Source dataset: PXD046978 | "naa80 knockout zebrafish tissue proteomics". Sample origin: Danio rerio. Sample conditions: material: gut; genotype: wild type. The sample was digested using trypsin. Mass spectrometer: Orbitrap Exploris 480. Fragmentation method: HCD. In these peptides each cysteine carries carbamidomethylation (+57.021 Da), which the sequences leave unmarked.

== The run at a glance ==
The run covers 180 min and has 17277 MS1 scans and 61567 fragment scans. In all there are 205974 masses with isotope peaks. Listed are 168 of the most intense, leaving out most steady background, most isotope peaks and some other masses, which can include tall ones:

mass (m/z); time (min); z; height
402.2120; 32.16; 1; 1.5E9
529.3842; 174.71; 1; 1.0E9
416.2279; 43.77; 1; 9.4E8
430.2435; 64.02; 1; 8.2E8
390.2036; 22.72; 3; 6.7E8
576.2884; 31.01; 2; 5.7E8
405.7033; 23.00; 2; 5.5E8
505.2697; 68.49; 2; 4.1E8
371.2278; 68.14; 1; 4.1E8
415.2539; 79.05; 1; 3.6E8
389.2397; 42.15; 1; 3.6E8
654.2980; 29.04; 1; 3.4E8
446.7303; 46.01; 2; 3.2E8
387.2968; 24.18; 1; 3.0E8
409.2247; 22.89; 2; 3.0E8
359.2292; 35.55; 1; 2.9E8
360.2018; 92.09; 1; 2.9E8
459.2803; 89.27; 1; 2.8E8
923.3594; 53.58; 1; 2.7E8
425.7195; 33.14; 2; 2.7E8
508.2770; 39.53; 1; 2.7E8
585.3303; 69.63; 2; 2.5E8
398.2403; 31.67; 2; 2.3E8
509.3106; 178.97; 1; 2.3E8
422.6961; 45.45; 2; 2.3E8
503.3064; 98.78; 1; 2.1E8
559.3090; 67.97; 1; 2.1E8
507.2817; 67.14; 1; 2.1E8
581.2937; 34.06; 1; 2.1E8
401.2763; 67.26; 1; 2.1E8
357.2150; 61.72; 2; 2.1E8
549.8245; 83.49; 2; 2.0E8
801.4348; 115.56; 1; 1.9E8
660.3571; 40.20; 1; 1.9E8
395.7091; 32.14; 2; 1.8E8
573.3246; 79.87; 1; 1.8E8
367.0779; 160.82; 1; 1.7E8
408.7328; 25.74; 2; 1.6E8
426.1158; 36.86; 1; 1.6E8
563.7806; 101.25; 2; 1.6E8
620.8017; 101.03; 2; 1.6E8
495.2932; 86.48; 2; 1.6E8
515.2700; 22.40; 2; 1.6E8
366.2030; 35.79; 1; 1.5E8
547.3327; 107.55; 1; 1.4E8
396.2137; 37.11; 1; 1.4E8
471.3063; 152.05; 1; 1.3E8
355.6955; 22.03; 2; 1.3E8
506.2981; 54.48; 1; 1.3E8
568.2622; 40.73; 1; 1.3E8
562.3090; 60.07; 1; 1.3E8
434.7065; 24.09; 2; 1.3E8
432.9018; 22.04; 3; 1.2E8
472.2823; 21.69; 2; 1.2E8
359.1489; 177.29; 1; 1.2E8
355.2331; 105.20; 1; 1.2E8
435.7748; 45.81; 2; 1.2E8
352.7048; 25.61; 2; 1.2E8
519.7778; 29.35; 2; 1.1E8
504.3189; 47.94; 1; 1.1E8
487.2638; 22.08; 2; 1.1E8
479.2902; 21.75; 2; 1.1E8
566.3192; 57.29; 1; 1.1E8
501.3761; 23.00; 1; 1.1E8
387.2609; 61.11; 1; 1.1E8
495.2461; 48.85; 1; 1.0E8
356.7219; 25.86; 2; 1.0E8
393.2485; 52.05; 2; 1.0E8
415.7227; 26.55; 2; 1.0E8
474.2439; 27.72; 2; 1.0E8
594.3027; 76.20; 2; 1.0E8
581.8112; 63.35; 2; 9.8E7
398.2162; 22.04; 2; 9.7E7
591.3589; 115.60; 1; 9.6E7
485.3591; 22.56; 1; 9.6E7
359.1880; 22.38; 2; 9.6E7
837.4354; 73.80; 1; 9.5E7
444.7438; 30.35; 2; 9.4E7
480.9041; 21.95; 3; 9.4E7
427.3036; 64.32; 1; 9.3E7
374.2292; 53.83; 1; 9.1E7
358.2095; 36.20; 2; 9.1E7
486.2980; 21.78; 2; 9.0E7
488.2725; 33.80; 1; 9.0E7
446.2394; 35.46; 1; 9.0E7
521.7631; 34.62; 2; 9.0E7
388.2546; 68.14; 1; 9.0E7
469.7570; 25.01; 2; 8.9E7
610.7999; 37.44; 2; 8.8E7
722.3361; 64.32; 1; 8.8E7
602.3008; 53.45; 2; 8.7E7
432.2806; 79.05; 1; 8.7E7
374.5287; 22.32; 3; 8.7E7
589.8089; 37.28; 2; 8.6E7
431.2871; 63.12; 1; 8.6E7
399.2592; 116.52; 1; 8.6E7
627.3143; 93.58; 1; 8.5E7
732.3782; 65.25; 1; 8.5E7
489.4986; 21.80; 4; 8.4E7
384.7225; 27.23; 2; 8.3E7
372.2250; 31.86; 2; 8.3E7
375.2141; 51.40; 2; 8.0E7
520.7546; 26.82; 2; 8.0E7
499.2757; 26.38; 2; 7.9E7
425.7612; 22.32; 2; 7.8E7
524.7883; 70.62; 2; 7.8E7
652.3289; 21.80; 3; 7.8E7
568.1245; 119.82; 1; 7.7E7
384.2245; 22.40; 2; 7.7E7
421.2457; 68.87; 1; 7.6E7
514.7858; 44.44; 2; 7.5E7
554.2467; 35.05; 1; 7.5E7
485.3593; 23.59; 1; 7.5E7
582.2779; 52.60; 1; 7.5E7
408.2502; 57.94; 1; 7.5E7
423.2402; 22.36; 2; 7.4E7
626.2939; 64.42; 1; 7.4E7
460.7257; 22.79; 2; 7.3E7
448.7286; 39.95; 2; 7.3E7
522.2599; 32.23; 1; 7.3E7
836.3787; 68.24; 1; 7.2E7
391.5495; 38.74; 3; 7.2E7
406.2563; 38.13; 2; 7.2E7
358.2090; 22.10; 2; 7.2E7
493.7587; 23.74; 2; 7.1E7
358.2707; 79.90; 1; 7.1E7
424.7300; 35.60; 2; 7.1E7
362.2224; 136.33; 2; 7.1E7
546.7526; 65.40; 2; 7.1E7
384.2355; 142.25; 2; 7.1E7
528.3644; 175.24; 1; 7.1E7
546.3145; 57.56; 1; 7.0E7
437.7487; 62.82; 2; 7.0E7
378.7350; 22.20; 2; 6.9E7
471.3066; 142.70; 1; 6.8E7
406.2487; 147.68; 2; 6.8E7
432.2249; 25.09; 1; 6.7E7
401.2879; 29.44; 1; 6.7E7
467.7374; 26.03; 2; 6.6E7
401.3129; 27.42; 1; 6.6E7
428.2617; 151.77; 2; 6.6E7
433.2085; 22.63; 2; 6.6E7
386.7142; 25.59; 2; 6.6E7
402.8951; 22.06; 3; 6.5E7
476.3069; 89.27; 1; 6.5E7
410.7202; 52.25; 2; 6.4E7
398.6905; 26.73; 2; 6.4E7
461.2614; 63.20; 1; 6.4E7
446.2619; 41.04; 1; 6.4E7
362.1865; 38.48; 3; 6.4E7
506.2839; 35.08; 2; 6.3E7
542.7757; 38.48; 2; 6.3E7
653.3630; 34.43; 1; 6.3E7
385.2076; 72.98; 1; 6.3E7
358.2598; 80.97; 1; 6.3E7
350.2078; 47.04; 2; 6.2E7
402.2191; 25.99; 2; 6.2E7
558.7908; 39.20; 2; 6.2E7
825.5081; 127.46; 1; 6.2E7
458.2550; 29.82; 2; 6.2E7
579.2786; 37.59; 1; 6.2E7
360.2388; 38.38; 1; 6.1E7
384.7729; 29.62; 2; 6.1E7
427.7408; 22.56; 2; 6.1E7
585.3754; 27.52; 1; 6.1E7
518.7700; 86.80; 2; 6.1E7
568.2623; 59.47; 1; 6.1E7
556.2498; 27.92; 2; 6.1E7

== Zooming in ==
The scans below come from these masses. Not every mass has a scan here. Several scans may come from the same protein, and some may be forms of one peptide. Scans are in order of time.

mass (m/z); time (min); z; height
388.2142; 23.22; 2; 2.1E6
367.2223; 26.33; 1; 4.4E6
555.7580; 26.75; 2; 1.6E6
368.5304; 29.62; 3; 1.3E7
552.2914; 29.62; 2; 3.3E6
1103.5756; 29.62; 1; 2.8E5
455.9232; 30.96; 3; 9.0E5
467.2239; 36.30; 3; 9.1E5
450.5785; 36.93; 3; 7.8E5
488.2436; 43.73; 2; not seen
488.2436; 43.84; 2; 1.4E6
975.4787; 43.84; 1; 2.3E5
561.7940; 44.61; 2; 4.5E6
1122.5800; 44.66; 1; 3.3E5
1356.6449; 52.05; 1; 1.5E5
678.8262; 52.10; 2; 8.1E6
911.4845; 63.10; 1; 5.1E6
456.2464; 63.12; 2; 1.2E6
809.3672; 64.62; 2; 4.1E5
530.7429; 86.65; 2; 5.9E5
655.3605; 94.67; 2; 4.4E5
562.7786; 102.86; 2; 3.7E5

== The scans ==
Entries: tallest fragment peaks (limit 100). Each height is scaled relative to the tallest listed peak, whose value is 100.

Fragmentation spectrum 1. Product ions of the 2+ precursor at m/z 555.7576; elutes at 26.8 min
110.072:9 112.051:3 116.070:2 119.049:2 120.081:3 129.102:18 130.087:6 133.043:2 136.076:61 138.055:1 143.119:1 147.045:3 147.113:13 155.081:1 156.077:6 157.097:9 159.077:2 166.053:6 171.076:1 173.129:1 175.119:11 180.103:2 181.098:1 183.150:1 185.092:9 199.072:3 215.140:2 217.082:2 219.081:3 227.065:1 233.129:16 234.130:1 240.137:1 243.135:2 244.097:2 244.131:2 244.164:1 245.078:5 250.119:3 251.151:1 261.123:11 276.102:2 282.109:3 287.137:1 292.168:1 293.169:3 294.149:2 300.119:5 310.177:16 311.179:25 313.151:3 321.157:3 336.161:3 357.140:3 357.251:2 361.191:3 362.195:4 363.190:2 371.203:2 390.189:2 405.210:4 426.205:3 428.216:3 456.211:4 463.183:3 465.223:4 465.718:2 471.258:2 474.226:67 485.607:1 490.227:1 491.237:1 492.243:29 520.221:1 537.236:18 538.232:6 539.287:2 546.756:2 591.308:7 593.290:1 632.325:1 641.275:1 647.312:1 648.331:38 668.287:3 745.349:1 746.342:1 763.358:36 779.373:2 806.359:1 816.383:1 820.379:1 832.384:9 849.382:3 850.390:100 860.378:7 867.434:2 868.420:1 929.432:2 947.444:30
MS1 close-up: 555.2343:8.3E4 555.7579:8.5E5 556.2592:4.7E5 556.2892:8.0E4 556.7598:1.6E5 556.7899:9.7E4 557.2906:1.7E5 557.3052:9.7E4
Ions assigned: 850.39 y8 | 474.23 y9²⁺ | 136.08 immonium Y | 648.33 y6 | 763.36 y7 | 947.44 y9 | 492.24 y4 | 129.10 internal-GV-CO | 233.13 a2 | 175.12 y1 | 261.12 b2 | 185.09 internal-PS | 832.38 y8-H2O | 157.10 internal-GV | 591.31 y5 | 300.12 internal-PSD | 465.22 y9-H2O²⁺ | 405.21 y3 | 456.21 internal-PSDGV | 357.14 internal-PSDG | 282.11 internal-PSD-H2O | 463.18 b4 | 244.13 internal-GVS | 546.76 precursor-H2O²⁺ | 929.43 y9-H2O | 287.14 y2-NH3 | 745.35 y7-H2O
Peptide: YPSDGVSTER, 0.99
Source protein: transketolase (tktb, Q6PHI8)

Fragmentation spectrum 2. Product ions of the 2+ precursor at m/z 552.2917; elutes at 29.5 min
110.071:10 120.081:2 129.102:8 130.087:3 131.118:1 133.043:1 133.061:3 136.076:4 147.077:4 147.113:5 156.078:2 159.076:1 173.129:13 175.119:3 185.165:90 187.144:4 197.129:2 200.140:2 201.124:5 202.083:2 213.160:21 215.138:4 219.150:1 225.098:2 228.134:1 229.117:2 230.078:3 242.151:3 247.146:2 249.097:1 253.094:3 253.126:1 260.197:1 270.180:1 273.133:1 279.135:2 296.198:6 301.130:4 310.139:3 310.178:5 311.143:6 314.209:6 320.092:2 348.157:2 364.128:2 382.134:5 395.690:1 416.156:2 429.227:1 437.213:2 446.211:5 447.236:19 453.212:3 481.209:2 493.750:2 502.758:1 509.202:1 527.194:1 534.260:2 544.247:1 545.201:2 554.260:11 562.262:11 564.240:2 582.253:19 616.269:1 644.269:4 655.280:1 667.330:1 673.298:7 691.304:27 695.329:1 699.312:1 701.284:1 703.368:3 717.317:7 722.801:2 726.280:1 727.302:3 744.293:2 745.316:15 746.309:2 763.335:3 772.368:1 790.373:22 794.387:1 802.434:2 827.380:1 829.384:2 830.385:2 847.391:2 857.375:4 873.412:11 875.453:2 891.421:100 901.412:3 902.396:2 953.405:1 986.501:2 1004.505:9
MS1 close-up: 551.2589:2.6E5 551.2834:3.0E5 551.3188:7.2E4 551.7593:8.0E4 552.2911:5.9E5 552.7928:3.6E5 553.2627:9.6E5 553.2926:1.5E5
Ions assigned: 891.42 y7 | 185.17 a2 | 691.30 y5 | 790.37 y6 | 213.16 b2 | 447.24 y3 | 173.13 internal-TV-CO | 873.41 y7-H2O | 562.26 y4 | 110.07 immonium H | 1004.51 y8 | 129.10 y1-H2O | 673.30 y5-H2O | 314.21 b3 | 296.20 b3-H2O | 147.11 y1 | 310.18 y2 | 201.12 internal-TV | 382.13 internal-EDH | 446.21 y7²⁺ | 215.14 internal-IT | 136.08 immonium Y | 301.13 internal-HY | 187.14 internal-IT-CO | 253.09 internal-DH | 130.09 y1-NH3 | 437.21 y7-H2O²⁺ | 225.10 internal-DH-CO | 364.13 internal-EDH-H2O | 493.75 y8-H2O²⁺ | 545.20 internal-EDHY | 197.13 internal-IT-H2O | 416.16 internal-DHY | 229.12 internal-VE | 986.50 y8-H2O | 502.76 y8²⁺ | 544.25 y4-H2O | 395.69 y6²⁺ | 772.37 y6-H2O | 273.13 internal-HY-CO | 429.23 y3-H2O
Peptide: VITVEDHYK, 0.99
Source protein: transketolase (tktb, Q6PHI8)

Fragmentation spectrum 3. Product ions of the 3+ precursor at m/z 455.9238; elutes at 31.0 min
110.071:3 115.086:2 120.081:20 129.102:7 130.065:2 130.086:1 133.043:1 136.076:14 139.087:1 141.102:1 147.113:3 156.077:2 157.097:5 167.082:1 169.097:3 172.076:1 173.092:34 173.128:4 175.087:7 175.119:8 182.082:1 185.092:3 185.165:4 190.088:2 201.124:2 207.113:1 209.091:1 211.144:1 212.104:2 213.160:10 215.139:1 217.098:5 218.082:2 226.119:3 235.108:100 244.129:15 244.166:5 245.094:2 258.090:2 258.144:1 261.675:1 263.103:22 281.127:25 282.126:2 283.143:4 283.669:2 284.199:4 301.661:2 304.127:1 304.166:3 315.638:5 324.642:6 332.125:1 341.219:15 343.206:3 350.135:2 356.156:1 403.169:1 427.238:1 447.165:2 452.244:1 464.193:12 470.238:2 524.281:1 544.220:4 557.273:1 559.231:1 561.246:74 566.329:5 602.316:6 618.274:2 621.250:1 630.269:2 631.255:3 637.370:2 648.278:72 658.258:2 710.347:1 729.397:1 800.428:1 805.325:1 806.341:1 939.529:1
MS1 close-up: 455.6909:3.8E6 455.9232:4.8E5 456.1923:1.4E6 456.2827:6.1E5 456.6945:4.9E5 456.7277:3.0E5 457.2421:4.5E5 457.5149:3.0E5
Ions assigned: 281.13 b3-H2O | 341.22 y3 | 136.08 immonium Y | 129.10 y1-H2O | 157.10 a2 | 566.33 y5 | 244.17 y2 | 147.11 y1 | 185.09 b2 | 637.37 b6 | 283.67 y5²⁺ | 939.53 y8 | 130.09 y1-NH3 | 800.43 b7 | 524.28 b5 | 167.08 b2-H2O | 452.24 y4-NH3 | 729.40 y6
Peptide: SPNKPLYPQPPK, 0.95
Source protein: transketolase (tktb, Q6PHI8)

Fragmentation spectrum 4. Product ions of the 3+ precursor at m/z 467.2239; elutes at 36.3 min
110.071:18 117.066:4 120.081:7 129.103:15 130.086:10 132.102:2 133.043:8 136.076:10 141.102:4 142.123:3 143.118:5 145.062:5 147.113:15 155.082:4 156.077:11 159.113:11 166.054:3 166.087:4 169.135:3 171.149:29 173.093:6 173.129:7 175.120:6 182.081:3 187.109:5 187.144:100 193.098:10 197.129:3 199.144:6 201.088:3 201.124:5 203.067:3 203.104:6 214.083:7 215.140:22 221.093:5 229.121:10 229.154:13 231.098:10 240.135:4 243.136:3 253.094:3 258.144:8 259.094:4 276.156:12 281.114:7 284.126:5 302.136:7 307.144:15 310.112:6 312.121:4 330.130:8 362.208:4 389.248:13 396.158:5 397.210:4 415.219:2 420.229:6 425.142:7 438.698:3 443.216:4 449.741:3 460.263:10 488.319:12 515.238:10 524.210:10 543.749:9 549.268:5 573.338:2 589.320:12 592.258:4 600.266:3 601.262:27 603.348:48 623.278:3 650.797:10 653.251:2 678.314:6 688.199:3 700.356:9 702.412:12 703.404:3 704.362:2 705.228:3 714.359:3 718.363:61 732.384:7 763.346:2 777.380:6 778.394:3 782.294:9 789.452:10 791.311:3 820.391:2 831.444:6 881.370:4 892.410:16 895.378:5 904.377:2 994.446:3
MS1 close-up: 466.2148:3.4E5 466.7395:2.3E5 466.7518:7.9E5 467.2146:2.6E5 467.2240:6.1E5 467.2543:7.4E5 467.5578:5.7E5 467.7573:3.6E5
Ions assigned: 171.15 a2 | 601.26 y10²⁺ | 110.07 immonium H | 892.41 y7 | 307.14 y2 | 129.10 y1-H2O | 147.11 y1 | 650.80 y11²⁺ | 515.24 y8²⁺ | 130.09 y1-NH3 | 543.75 y9²⁺ | 133.04 immonium C(cam) | 425.14 internal-DGHD | 199.14 b2 | 777.38 y6 | 420.23 y3 | 678.31 y5 | 549.27 y4 | 592.26 y10-H2O²⁺ | 623.28 b6
Peptide: VVDGHDVEELCK, 0.99
Source protein: transketolase (tktb, Q6PHI8)

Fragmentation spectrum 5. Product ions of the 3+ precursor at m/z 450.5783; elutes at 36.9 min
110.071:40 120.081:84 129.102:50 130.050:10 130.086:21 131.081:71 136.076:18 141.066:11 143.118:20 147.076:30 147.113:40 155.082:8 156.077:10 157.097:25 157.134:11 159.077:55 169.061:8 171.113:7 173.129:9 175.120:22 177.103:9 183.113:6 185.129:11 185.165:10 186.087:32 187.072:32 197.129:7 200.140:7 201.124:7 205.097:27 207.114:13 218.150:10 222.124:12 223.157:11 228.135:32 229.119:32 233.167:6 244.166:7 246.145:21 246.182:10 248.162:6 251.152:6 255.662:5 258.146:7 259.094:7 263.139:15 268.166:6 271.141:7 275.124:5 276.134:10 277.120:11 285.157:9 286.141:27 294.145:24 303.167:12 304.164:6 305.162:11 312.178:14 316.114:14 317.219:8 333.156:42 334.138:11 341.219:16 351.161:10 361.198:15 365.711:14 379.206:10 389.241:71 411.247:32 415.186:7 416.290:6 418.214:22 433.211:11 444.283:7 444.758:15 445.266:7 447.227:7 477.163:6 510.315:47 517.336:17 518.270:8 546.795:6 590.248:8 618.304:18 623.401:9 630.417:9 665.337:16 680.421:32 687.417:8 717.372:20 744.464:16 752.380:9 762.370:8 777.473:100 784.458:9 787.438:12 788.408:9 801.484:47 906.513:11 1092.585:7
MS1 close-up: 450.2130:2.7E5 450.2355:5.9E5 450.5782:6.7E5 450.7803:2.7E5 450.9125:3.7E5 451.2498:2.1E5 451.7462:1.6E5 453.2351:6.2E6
Ions assigned: 777.47 y7 | 389.24 y7²⁺ | 131.08 a2 | 159.08 b2 | 510.32 y4 | 110.07 immonium H | 411.25 y3 | 228.14 internal-AVG | 680.42 y6 | 286.14 internal-VGE | 175.12 y1 | 444.76 y8-H2O²⁺ | 316.11 internal-GEE | 312.18 y2 | 141.07 b2-H2O | 906.51 y8 | 623.40 y5 | 415.19 internal-VGEE | 1092.59 y10 | 258.15 b3 | 268.17 internal-PGI | 546.80 y10²⁺ | 255.66 y4²⁺
Peptide: SAVGEEPGIVVHR, 0.99
Source protein: transketolase (tktb, Q6PHI8)

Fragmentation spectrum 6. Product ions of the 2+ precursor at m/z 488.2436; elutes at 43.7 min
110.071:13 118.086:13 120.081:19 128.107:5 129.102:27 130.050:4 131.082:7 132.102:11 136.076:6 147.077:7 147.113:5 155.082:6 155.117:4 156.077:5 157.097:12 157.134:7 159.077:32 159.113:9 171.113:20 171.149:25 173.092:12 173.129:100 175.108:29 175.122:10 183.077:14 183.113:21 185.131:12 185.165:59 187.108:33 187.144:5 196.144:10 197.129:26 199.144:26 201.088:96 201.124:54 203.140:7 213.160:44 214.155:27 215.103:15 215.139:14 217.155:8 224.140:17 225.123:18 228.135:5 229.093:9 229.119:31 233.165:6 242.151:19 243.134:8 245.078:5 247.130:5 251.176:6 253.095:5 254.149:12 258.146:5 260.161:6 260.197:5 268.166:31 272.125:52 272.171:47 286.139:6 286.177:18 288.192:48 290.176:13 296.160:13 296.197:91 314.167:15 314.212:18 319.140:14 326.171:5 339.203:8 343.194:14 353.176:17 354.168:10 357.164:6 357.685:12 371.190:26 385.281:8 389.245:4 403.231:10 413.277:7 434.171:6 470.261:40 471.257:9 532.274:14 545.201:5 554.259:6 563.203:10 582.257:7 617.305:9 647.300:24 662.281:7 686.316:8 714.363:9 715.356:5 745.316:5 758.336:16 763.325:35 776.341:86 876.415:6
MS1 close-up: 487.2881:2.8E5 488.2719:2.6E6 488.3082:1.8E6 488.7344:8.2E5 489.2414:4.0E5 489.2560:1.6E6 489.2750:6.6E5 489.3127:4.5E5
Relative to scan 2, the neutral mass is about 128.10 Da lighter. The peaks in common include that scan's b2 and b3. Shifted by that mass: scan 2's y3 to 319.14 (y2 here), y4 to 434.17 (y3 here), y5 to 563.20 (y4 here), y6 to 662.28 (y5 here), y7 to 763.33 (y6 here).
Ions assigned: 296.20 b3-H2O | 185.17 a2 | 213.16 b2 | 763.33 y6 | 314.21 b3 | 319.14 y2 | 110.07 immonium H | 563.20 y4 | 385.28 a4 | 413.28 b4 | 662.28 y5 | 434.17 y3 | 136.08 immonium Y | 876.42 y7 | 745.32 y6-H2O | 545.20 y4-H2O
Peptide: VITVEDHY, 0.99
Source protein: transketolase (tktb, Q6PHI8)

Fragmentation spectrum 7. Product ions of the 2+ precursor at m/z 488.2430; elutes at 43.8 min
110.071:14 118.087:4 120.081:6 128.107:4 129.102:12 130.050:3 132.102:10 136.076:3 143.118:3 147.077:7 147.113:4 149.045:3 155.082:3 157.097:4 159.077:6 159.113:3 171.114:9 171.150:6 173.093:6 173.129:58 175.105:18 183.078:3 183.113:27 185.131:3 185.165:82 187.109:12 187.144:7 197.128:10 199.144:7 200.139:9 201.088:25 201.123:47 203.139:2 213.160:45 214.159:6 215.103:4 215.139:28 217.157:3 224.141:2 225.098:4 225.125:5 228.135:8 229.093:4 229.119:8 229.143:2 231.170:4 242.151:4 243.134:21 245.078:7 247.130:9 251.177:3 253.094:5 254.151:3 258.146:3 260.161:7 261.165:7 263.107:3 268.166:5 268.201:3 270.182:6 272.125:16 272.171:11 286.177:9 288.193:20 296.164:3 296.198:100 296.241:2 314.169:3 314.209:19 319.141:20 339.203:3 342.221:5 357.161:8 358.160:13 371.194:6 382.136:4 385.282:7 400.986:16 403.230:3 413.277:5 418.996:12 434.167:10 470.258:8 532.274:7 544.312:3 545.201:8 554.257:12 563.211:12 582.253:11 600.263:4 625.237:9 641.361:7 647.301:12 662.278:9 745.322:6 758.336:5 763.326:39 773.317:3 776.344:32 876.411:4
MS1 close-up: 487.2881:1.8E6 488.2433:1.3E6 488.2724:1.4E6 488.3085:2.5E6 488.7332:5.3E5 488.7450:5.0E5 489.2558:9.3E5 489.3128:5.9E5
The same precursor as scan 6 and at about the same time. Shared peaks include scan 6's b3, b4, y2, y3, y4, y5, y6 and y7.
Ions assigned: 296.20 b3-H2O | 185.17 a2 | 213.16 b2 | 763.33 y6 | 319.14 y2 | 314.21 b3 | 110.07 immonium H | 563.21 y4 | 434.17 y3 | 662.28 y5 | 545.20 y4-H2O | 385.28 a4 | 745.32 y6-H2O | 413.28 b4 | 382.14 internal-EDH | 876.41 y7 | 136.08 immonium Y
Peptide: VITVEDHY, 0.99
Source protein: transketolase (tktb, Q6PHI8)

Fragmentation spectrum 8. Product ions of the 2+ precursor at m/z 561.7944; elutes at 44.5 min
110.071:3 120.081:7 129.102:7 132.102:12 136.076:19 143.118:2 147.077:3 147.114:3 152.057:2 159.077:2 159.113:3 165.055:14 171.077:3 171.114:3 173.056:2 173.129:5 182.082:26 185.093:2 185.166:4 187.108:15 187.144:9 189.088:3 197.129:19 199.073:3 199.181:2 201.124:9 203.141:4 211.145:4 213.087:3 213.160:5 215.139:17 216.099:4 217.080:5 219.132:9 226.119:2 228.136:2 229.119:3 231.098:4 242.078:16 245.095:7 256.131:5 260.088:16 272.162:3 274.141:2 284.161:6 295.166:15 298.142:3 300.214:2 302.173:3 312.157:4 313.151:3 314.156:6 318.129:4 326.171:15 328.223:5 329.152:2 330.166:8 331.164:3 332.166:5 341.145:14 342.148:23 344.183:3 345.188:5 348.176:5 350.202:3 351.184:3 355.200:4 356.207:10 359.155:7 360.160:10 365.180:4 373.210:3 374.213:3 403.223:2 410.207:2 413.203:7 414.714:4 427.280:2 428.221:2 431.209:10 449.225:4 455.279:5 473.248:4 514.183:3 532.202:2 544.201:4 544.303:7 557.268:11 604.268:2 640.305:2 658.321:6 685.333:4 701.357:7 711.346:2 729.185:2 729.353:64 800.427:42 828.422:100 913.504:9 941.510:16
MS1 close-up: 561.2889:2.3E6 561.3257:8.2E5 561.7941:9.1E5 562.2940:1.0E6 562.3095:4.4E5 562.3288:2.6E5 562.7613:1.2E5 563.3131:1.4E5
Ions assigned: 828.42 b8 | 729.35 b7 | 800.43 a8 | 182.08 y1 | 136.08 immonium Y | 941.51 b9 | 295.17 y2 | 557.27 b5 | 701.36 a7 | 658.32 b6 | 345.19 b3 | 365.18 b7²⁺ | 414.71 b8²⁺ | 189.09 b2 | 272.16 internal-TAV | 171.08 b2-H2O | 640.31 b6-H2O | 711.35 b7-H2O
Peptide: TSRPDTAVIY, 0.99
Source protein: transketolase (tktb, Q6PHI8)

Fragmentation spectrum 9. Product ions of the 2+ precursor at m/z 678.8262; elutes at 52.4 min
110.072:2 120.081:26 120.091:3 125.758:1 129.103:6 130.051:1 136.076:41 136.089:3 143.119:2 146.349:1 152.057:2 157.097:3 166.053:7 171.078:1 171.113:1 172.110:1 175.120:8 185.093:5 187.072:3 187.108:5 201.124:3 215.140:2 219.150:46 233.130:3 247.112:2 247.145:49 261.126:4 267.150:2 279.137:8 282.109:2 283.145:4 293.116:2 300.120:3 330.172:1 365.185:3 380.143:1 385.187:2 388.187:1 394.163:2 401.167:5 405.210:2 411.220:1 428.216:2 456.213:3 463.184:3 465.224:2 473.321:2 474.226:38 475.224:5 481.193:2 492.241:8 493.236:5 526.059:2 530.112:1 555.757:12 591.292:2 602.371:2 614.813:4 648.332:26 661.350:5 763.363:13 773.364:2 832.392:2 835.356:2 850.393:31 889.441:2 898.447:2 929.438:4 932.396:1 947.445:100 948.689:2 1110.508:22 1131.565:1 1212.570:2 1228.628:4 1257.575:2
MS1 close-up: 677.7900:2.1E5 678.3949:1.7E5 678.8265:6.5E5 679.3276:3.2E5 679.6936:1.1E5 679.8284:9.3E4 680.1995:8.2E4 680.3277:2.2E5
Against scan 1, this peptide measures about 246.14 Da heavier. Shared peaks include scan 1's y1, y3, y4, y6, y7, y8, y9 and y9²⁺.
Ions assigned: 947.45 y9 | 247.15 b2 | 219.15 a2 | 136.08 immonium Y | 474.23 y9²⁺ | 850.39 y8 | 120.08 immonium F | 648.33 y6 | 1110.51 y10 | 763.36 y7 | 555.76 y10²⁺ | 175.12 y1 | 492.24 y4 | 129.10 internal-GV-CO | 187.11 internal-VS | 185.09 internal-PS | 929.44 y9-H2O | 261.13 internal-YP | 300.12 internal-PSD | 233.13 internal-YP-CO | 456.21 internal-PSDGV | 463.18 internal-YPSD | 157.10 internal-GV | 1257.58 y11 | 465.22 y9-H2O²⁺ | 405.21 y3 | 282.11 internal-PSD-H2O | 388.19 y3-NH3
Peptide: VFYPSDGVSTER, 0.99
Source protein: transketolase (tktb, Q6PHI8)

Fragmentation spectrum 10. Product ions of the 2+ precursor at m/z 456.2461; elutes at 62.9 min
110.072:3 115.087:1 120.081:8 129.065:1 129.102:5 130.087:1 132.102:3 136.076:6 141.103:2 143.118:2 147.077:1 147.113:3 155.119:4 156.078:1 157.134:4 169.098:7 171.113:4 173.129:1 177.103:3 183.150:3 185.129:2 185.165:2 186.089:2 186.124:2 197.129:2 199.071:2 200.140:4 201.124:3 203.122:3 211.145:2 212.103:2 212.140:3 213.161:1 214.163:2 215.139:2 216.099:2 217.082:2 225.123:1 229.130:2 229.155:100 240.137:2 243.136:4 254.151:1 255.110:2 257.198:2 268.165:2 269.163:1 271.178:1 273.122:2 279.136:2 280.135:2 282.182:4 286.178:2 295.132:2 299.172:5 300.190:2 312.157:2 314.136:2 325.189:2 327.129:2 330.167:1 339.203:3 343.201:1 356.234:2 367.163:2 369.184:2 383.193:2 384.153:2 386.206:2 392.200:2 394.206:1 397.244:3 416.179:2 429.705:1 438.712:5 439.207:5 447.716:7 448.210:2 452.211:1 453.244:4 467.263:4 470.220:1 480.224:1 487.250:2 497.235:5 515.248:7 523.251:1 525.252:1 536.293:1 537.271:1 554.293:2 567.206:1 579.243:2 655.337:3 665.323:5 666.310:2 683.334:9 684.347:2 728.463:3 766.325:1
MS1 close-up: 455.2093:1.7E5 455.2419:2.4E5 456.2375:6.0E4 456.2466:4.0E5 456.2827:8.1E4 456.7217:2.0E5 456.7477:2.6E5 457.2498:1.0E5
Ions assigned: 229.16 y2 | 683.33 b7 | 169.10 internal-PA | 515.25 b5 | 497.24 b5-H2O | 299.17 b3 | 665.32 b7-H2O | 282.18 y3-H2O | 171.11 b2 | 132.10 y1 | 397.24 y4 | 143.12 a2 | 386.21 b4 | 255.11 internal-GQS-H2O | 199.07 internal-SE-H2O | 141.10 internal-PA-CO | 666.31 b7-NH3 | 216.10 internal-QS | 186.09 internal-GQ | 211.15 y2-H2O | 217.08 internal-SE | 487.25 a5 | 369.18 b4-NH3 | 314.14 internal-SEP | 273.12 internal-GQS | 300.19 y3 | 271.18 a3
Peptide: LGQSEPAPL, 0.99
Source protein: transketolase (tktb, Q6PHI8)

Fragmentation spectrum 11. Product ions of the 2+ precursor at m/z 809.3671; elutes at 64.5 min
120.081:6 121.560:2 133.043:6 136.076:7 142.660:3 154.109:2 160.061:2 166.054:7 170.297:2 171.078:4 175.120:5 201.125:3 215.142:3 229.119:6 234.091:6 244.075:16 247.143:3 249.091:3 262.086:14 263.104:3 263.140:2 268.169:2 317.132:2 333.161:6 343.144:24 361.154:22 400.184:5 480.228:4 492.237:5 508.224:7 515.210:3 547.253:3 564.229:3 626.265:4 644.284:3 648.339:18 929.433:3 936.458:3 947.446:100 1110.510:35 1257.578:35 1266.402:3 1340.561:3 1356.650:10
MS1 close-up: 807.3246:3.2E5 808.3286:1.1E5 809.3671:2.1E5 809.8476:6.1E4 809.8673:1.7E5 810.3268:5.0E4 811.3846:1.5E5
Compared with scan 9, this peptide measures about 261.08 Da heavier. Shared peaks include scan 9's y1, y4, y6, y9, y10 and y11. Shifted by that mass: scan 9's b2 to 508.22 (b4 here).
Ions assigned: 947.45 y9 | 1110.51 y10 | 1257.58 y11 | 343.14 b3-H2O | 361.15 b3 | 648.34 y6 | 244.08 b2-H2O | 262.09 b2 | 1356.65 y12 | 508.22 b4 | 136.08 immonium Y | 133.04 a1 | 120.08 immonium F | 234.09 a2 | 333.16 a3 | 492.24 y4 | 175.12 y1 | 480.23 a4 | 247.14 internal-VF | 929.43 y9-H2O | 201.13 internal-TV
Peptide: CTVFYPSDGVSTER, 0.99
Source protein: transketolase (tktb, Q6PHI8)

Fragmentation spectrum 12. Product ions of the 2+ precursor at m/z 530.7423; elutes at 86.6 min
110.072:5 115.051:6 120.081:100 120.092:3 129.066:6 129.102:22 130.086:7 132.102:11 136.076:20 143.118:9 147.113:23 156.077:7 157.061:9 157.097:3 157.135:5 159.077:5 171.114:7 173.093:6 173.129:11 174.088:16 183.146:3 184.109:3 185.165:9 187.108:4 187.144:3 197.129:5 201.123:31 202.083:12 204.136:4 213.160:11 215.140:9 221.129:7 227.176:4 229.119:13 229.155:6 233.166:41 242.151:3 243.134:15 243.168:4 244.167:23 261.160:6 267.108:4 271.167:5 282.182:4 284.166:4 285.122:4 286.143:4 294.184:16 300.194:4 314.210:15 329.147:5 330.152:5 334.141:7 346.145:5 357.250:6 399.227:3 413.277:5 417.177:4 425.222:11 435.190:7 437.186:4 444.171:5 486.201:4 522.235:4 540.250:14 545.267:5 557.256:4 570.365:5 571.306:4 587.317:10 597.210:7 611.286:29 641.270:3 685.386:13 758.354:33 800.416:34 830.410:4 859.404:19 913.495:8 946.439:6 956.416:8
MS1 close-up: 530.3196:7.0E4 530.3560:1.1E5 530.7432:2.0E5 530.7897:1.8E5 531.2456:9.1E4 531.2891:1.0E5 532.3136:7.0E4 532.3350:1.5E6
Ions assigned: 120.08 immonium F | 758.35 y6 | 611.29 y5 | 147.11 y1 | 129.10 y1-H2O | 859.40 y7 | 294.18 y2 | 174.09 a2 | 540.25 y4 | 202.08 b2 | 425.22 y3 | 334.14 internal-FAD | 130.09 y1-NH3 | 435.19 internal-TFAD | 946.44 y8 | 522.24 precursor-NH3²⁺ | 285.12 b3-H2O
Peptide: NSTFADMFK, 0.99
Source protein: transketolase (tktb, Q6PHI8)

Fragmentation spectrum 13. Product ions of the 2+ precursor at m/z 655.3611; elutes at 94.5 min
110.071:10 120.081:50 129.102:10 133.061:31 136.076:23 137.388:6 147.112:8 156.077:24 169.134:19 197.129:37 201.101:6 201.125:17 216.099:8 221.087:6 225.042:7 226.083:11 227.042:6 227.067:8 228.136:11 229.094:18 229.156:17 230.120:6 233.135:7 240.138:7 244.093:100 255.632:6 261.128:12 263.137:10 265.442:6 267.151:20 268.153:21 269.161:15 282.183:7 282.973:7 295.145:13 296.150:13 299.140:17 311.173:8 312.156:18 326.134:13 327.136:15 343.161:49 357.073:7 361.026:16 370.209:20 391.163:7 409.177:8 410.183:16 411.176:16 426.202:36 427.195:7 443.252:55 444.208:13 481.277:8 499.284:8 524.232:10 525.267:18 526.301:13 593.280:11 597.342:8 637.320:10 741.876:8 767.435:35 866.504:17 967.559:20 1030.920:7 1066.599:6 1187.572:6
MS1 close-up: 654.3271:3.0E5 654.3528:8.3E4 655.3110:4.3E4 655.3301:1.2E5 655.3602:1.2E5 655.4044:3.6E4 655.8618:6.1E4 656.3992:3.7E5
Ions assigned: 244.09 b2 | 343.16 b3 | 426.20 b4-H2O | 767.44 y8 | 156.08 y1 | 370.21 y3 | 967.56 y10 | 525.27 b5-H2O | 866.50 y9 | 269.16 y2 | 526.30 y5 | 444.21 b4 | 326.13 b3-NH3 | 226.08 b2-H2O | 228.14 internal-AGV | 110.07 immonium H | 597.34 y6 | 216.10 a2 | 227.07 b2-NH3
Peptide: DQVTVIGAGVTLH, 0.99
Source protein: transketolase (tktb, Q6PHI8)

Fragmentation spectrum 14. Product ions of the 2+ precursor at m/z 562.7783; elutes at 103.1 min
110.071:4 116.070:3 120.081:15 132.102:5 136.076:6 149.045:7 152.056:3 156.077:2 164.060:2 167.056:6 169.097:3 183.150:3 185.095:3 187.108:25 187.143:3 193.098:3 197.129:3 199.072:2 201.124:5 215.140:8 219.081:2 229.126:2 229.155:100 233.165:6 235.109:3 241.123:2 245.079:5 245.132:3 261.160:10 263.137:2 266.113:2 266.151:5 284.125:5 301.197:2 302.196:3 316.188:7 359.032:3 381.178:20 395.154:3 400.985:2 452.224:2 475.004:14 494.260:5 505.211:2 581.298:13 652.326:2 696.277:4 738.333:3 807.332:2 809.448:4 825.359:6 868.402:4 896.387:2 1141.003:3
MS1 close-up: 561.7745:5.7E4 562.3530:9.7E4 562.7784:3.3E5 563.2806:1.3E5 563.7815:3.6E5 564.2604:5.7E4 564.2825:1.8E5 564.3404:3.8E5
Ions assigned: 229.16 y2 | 381.18 internal-DAPP | 581.30 internal-PPADLS | 316.19 y3 | 132.10 y1 | 245.08 b2 | 494.26 internal-PPADL | 284.13 internal-DAP | 266.15 internal-APP | 868.40 a9 | 809.45 y8 | 696.28 b7 | 395.15 b4-H2O | 896.39 b9
Peptide: EDAPPADLSPI, 0.99
Source protein: transketolase (tktb, Q6PHI8)

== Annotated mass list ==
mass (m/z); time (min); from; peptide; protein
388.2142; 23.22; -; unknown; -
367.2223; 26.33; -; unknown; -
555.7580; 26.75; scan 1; YPSDGVSTER; tktb
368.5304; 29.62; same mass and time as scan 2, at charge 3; VITVEDHYK; tktb
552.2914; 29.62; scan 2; VITVEDHYK; tktb
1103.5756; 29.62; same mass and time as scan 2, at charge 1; VITVEDHYK; tktb
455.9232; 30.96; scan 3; SPNKPLYPQPPK; tktb
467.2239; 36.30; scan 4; VVDGHDVEELCK; tktb
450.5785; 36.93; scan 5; SAVGEEPGIVVHR; tktb
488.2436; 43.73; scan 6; VITVEDHY; tktb
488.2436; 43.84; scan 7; VITVEDHY; tktb
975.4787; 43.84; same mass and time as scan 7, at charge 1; VITVEDHY; tktb
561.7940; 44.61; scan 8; TSRPDTAVIY; tktb
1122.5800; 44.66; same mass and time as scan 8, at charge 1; TSRPDTAVIY; tktb
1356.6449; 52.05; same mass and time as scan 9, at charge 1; VFYPSDGVSTER; tktb
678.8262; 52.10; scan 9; VFYPSDGVSTER; tktb
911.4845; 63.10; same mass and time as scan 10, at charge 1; LGQSEPAPL; tktb
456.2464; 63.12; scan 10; LGQSEPAPL; tktb
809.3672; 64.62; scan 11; CTVFYPSDGVSTER; tktb
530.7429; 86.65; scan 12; NSTFADMFK; tktb
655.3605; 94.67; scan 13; DQVTVIGAGVTLH; tktb
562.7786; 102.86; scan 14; EDAPPADLSPI; tktb

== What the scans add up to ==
- Scans 1, 2, 3, 4, 5, 6, 7, 8, 9, 10, 11, 12, 13 and 14: 13 peptides of transketolase (tktb, Q6PHI8). These scans cover residues 186-194, 214-225, 282-304, 347-355, 446-459, 475-484, 504-516, 559-567 and 577-589 of its 625 residues.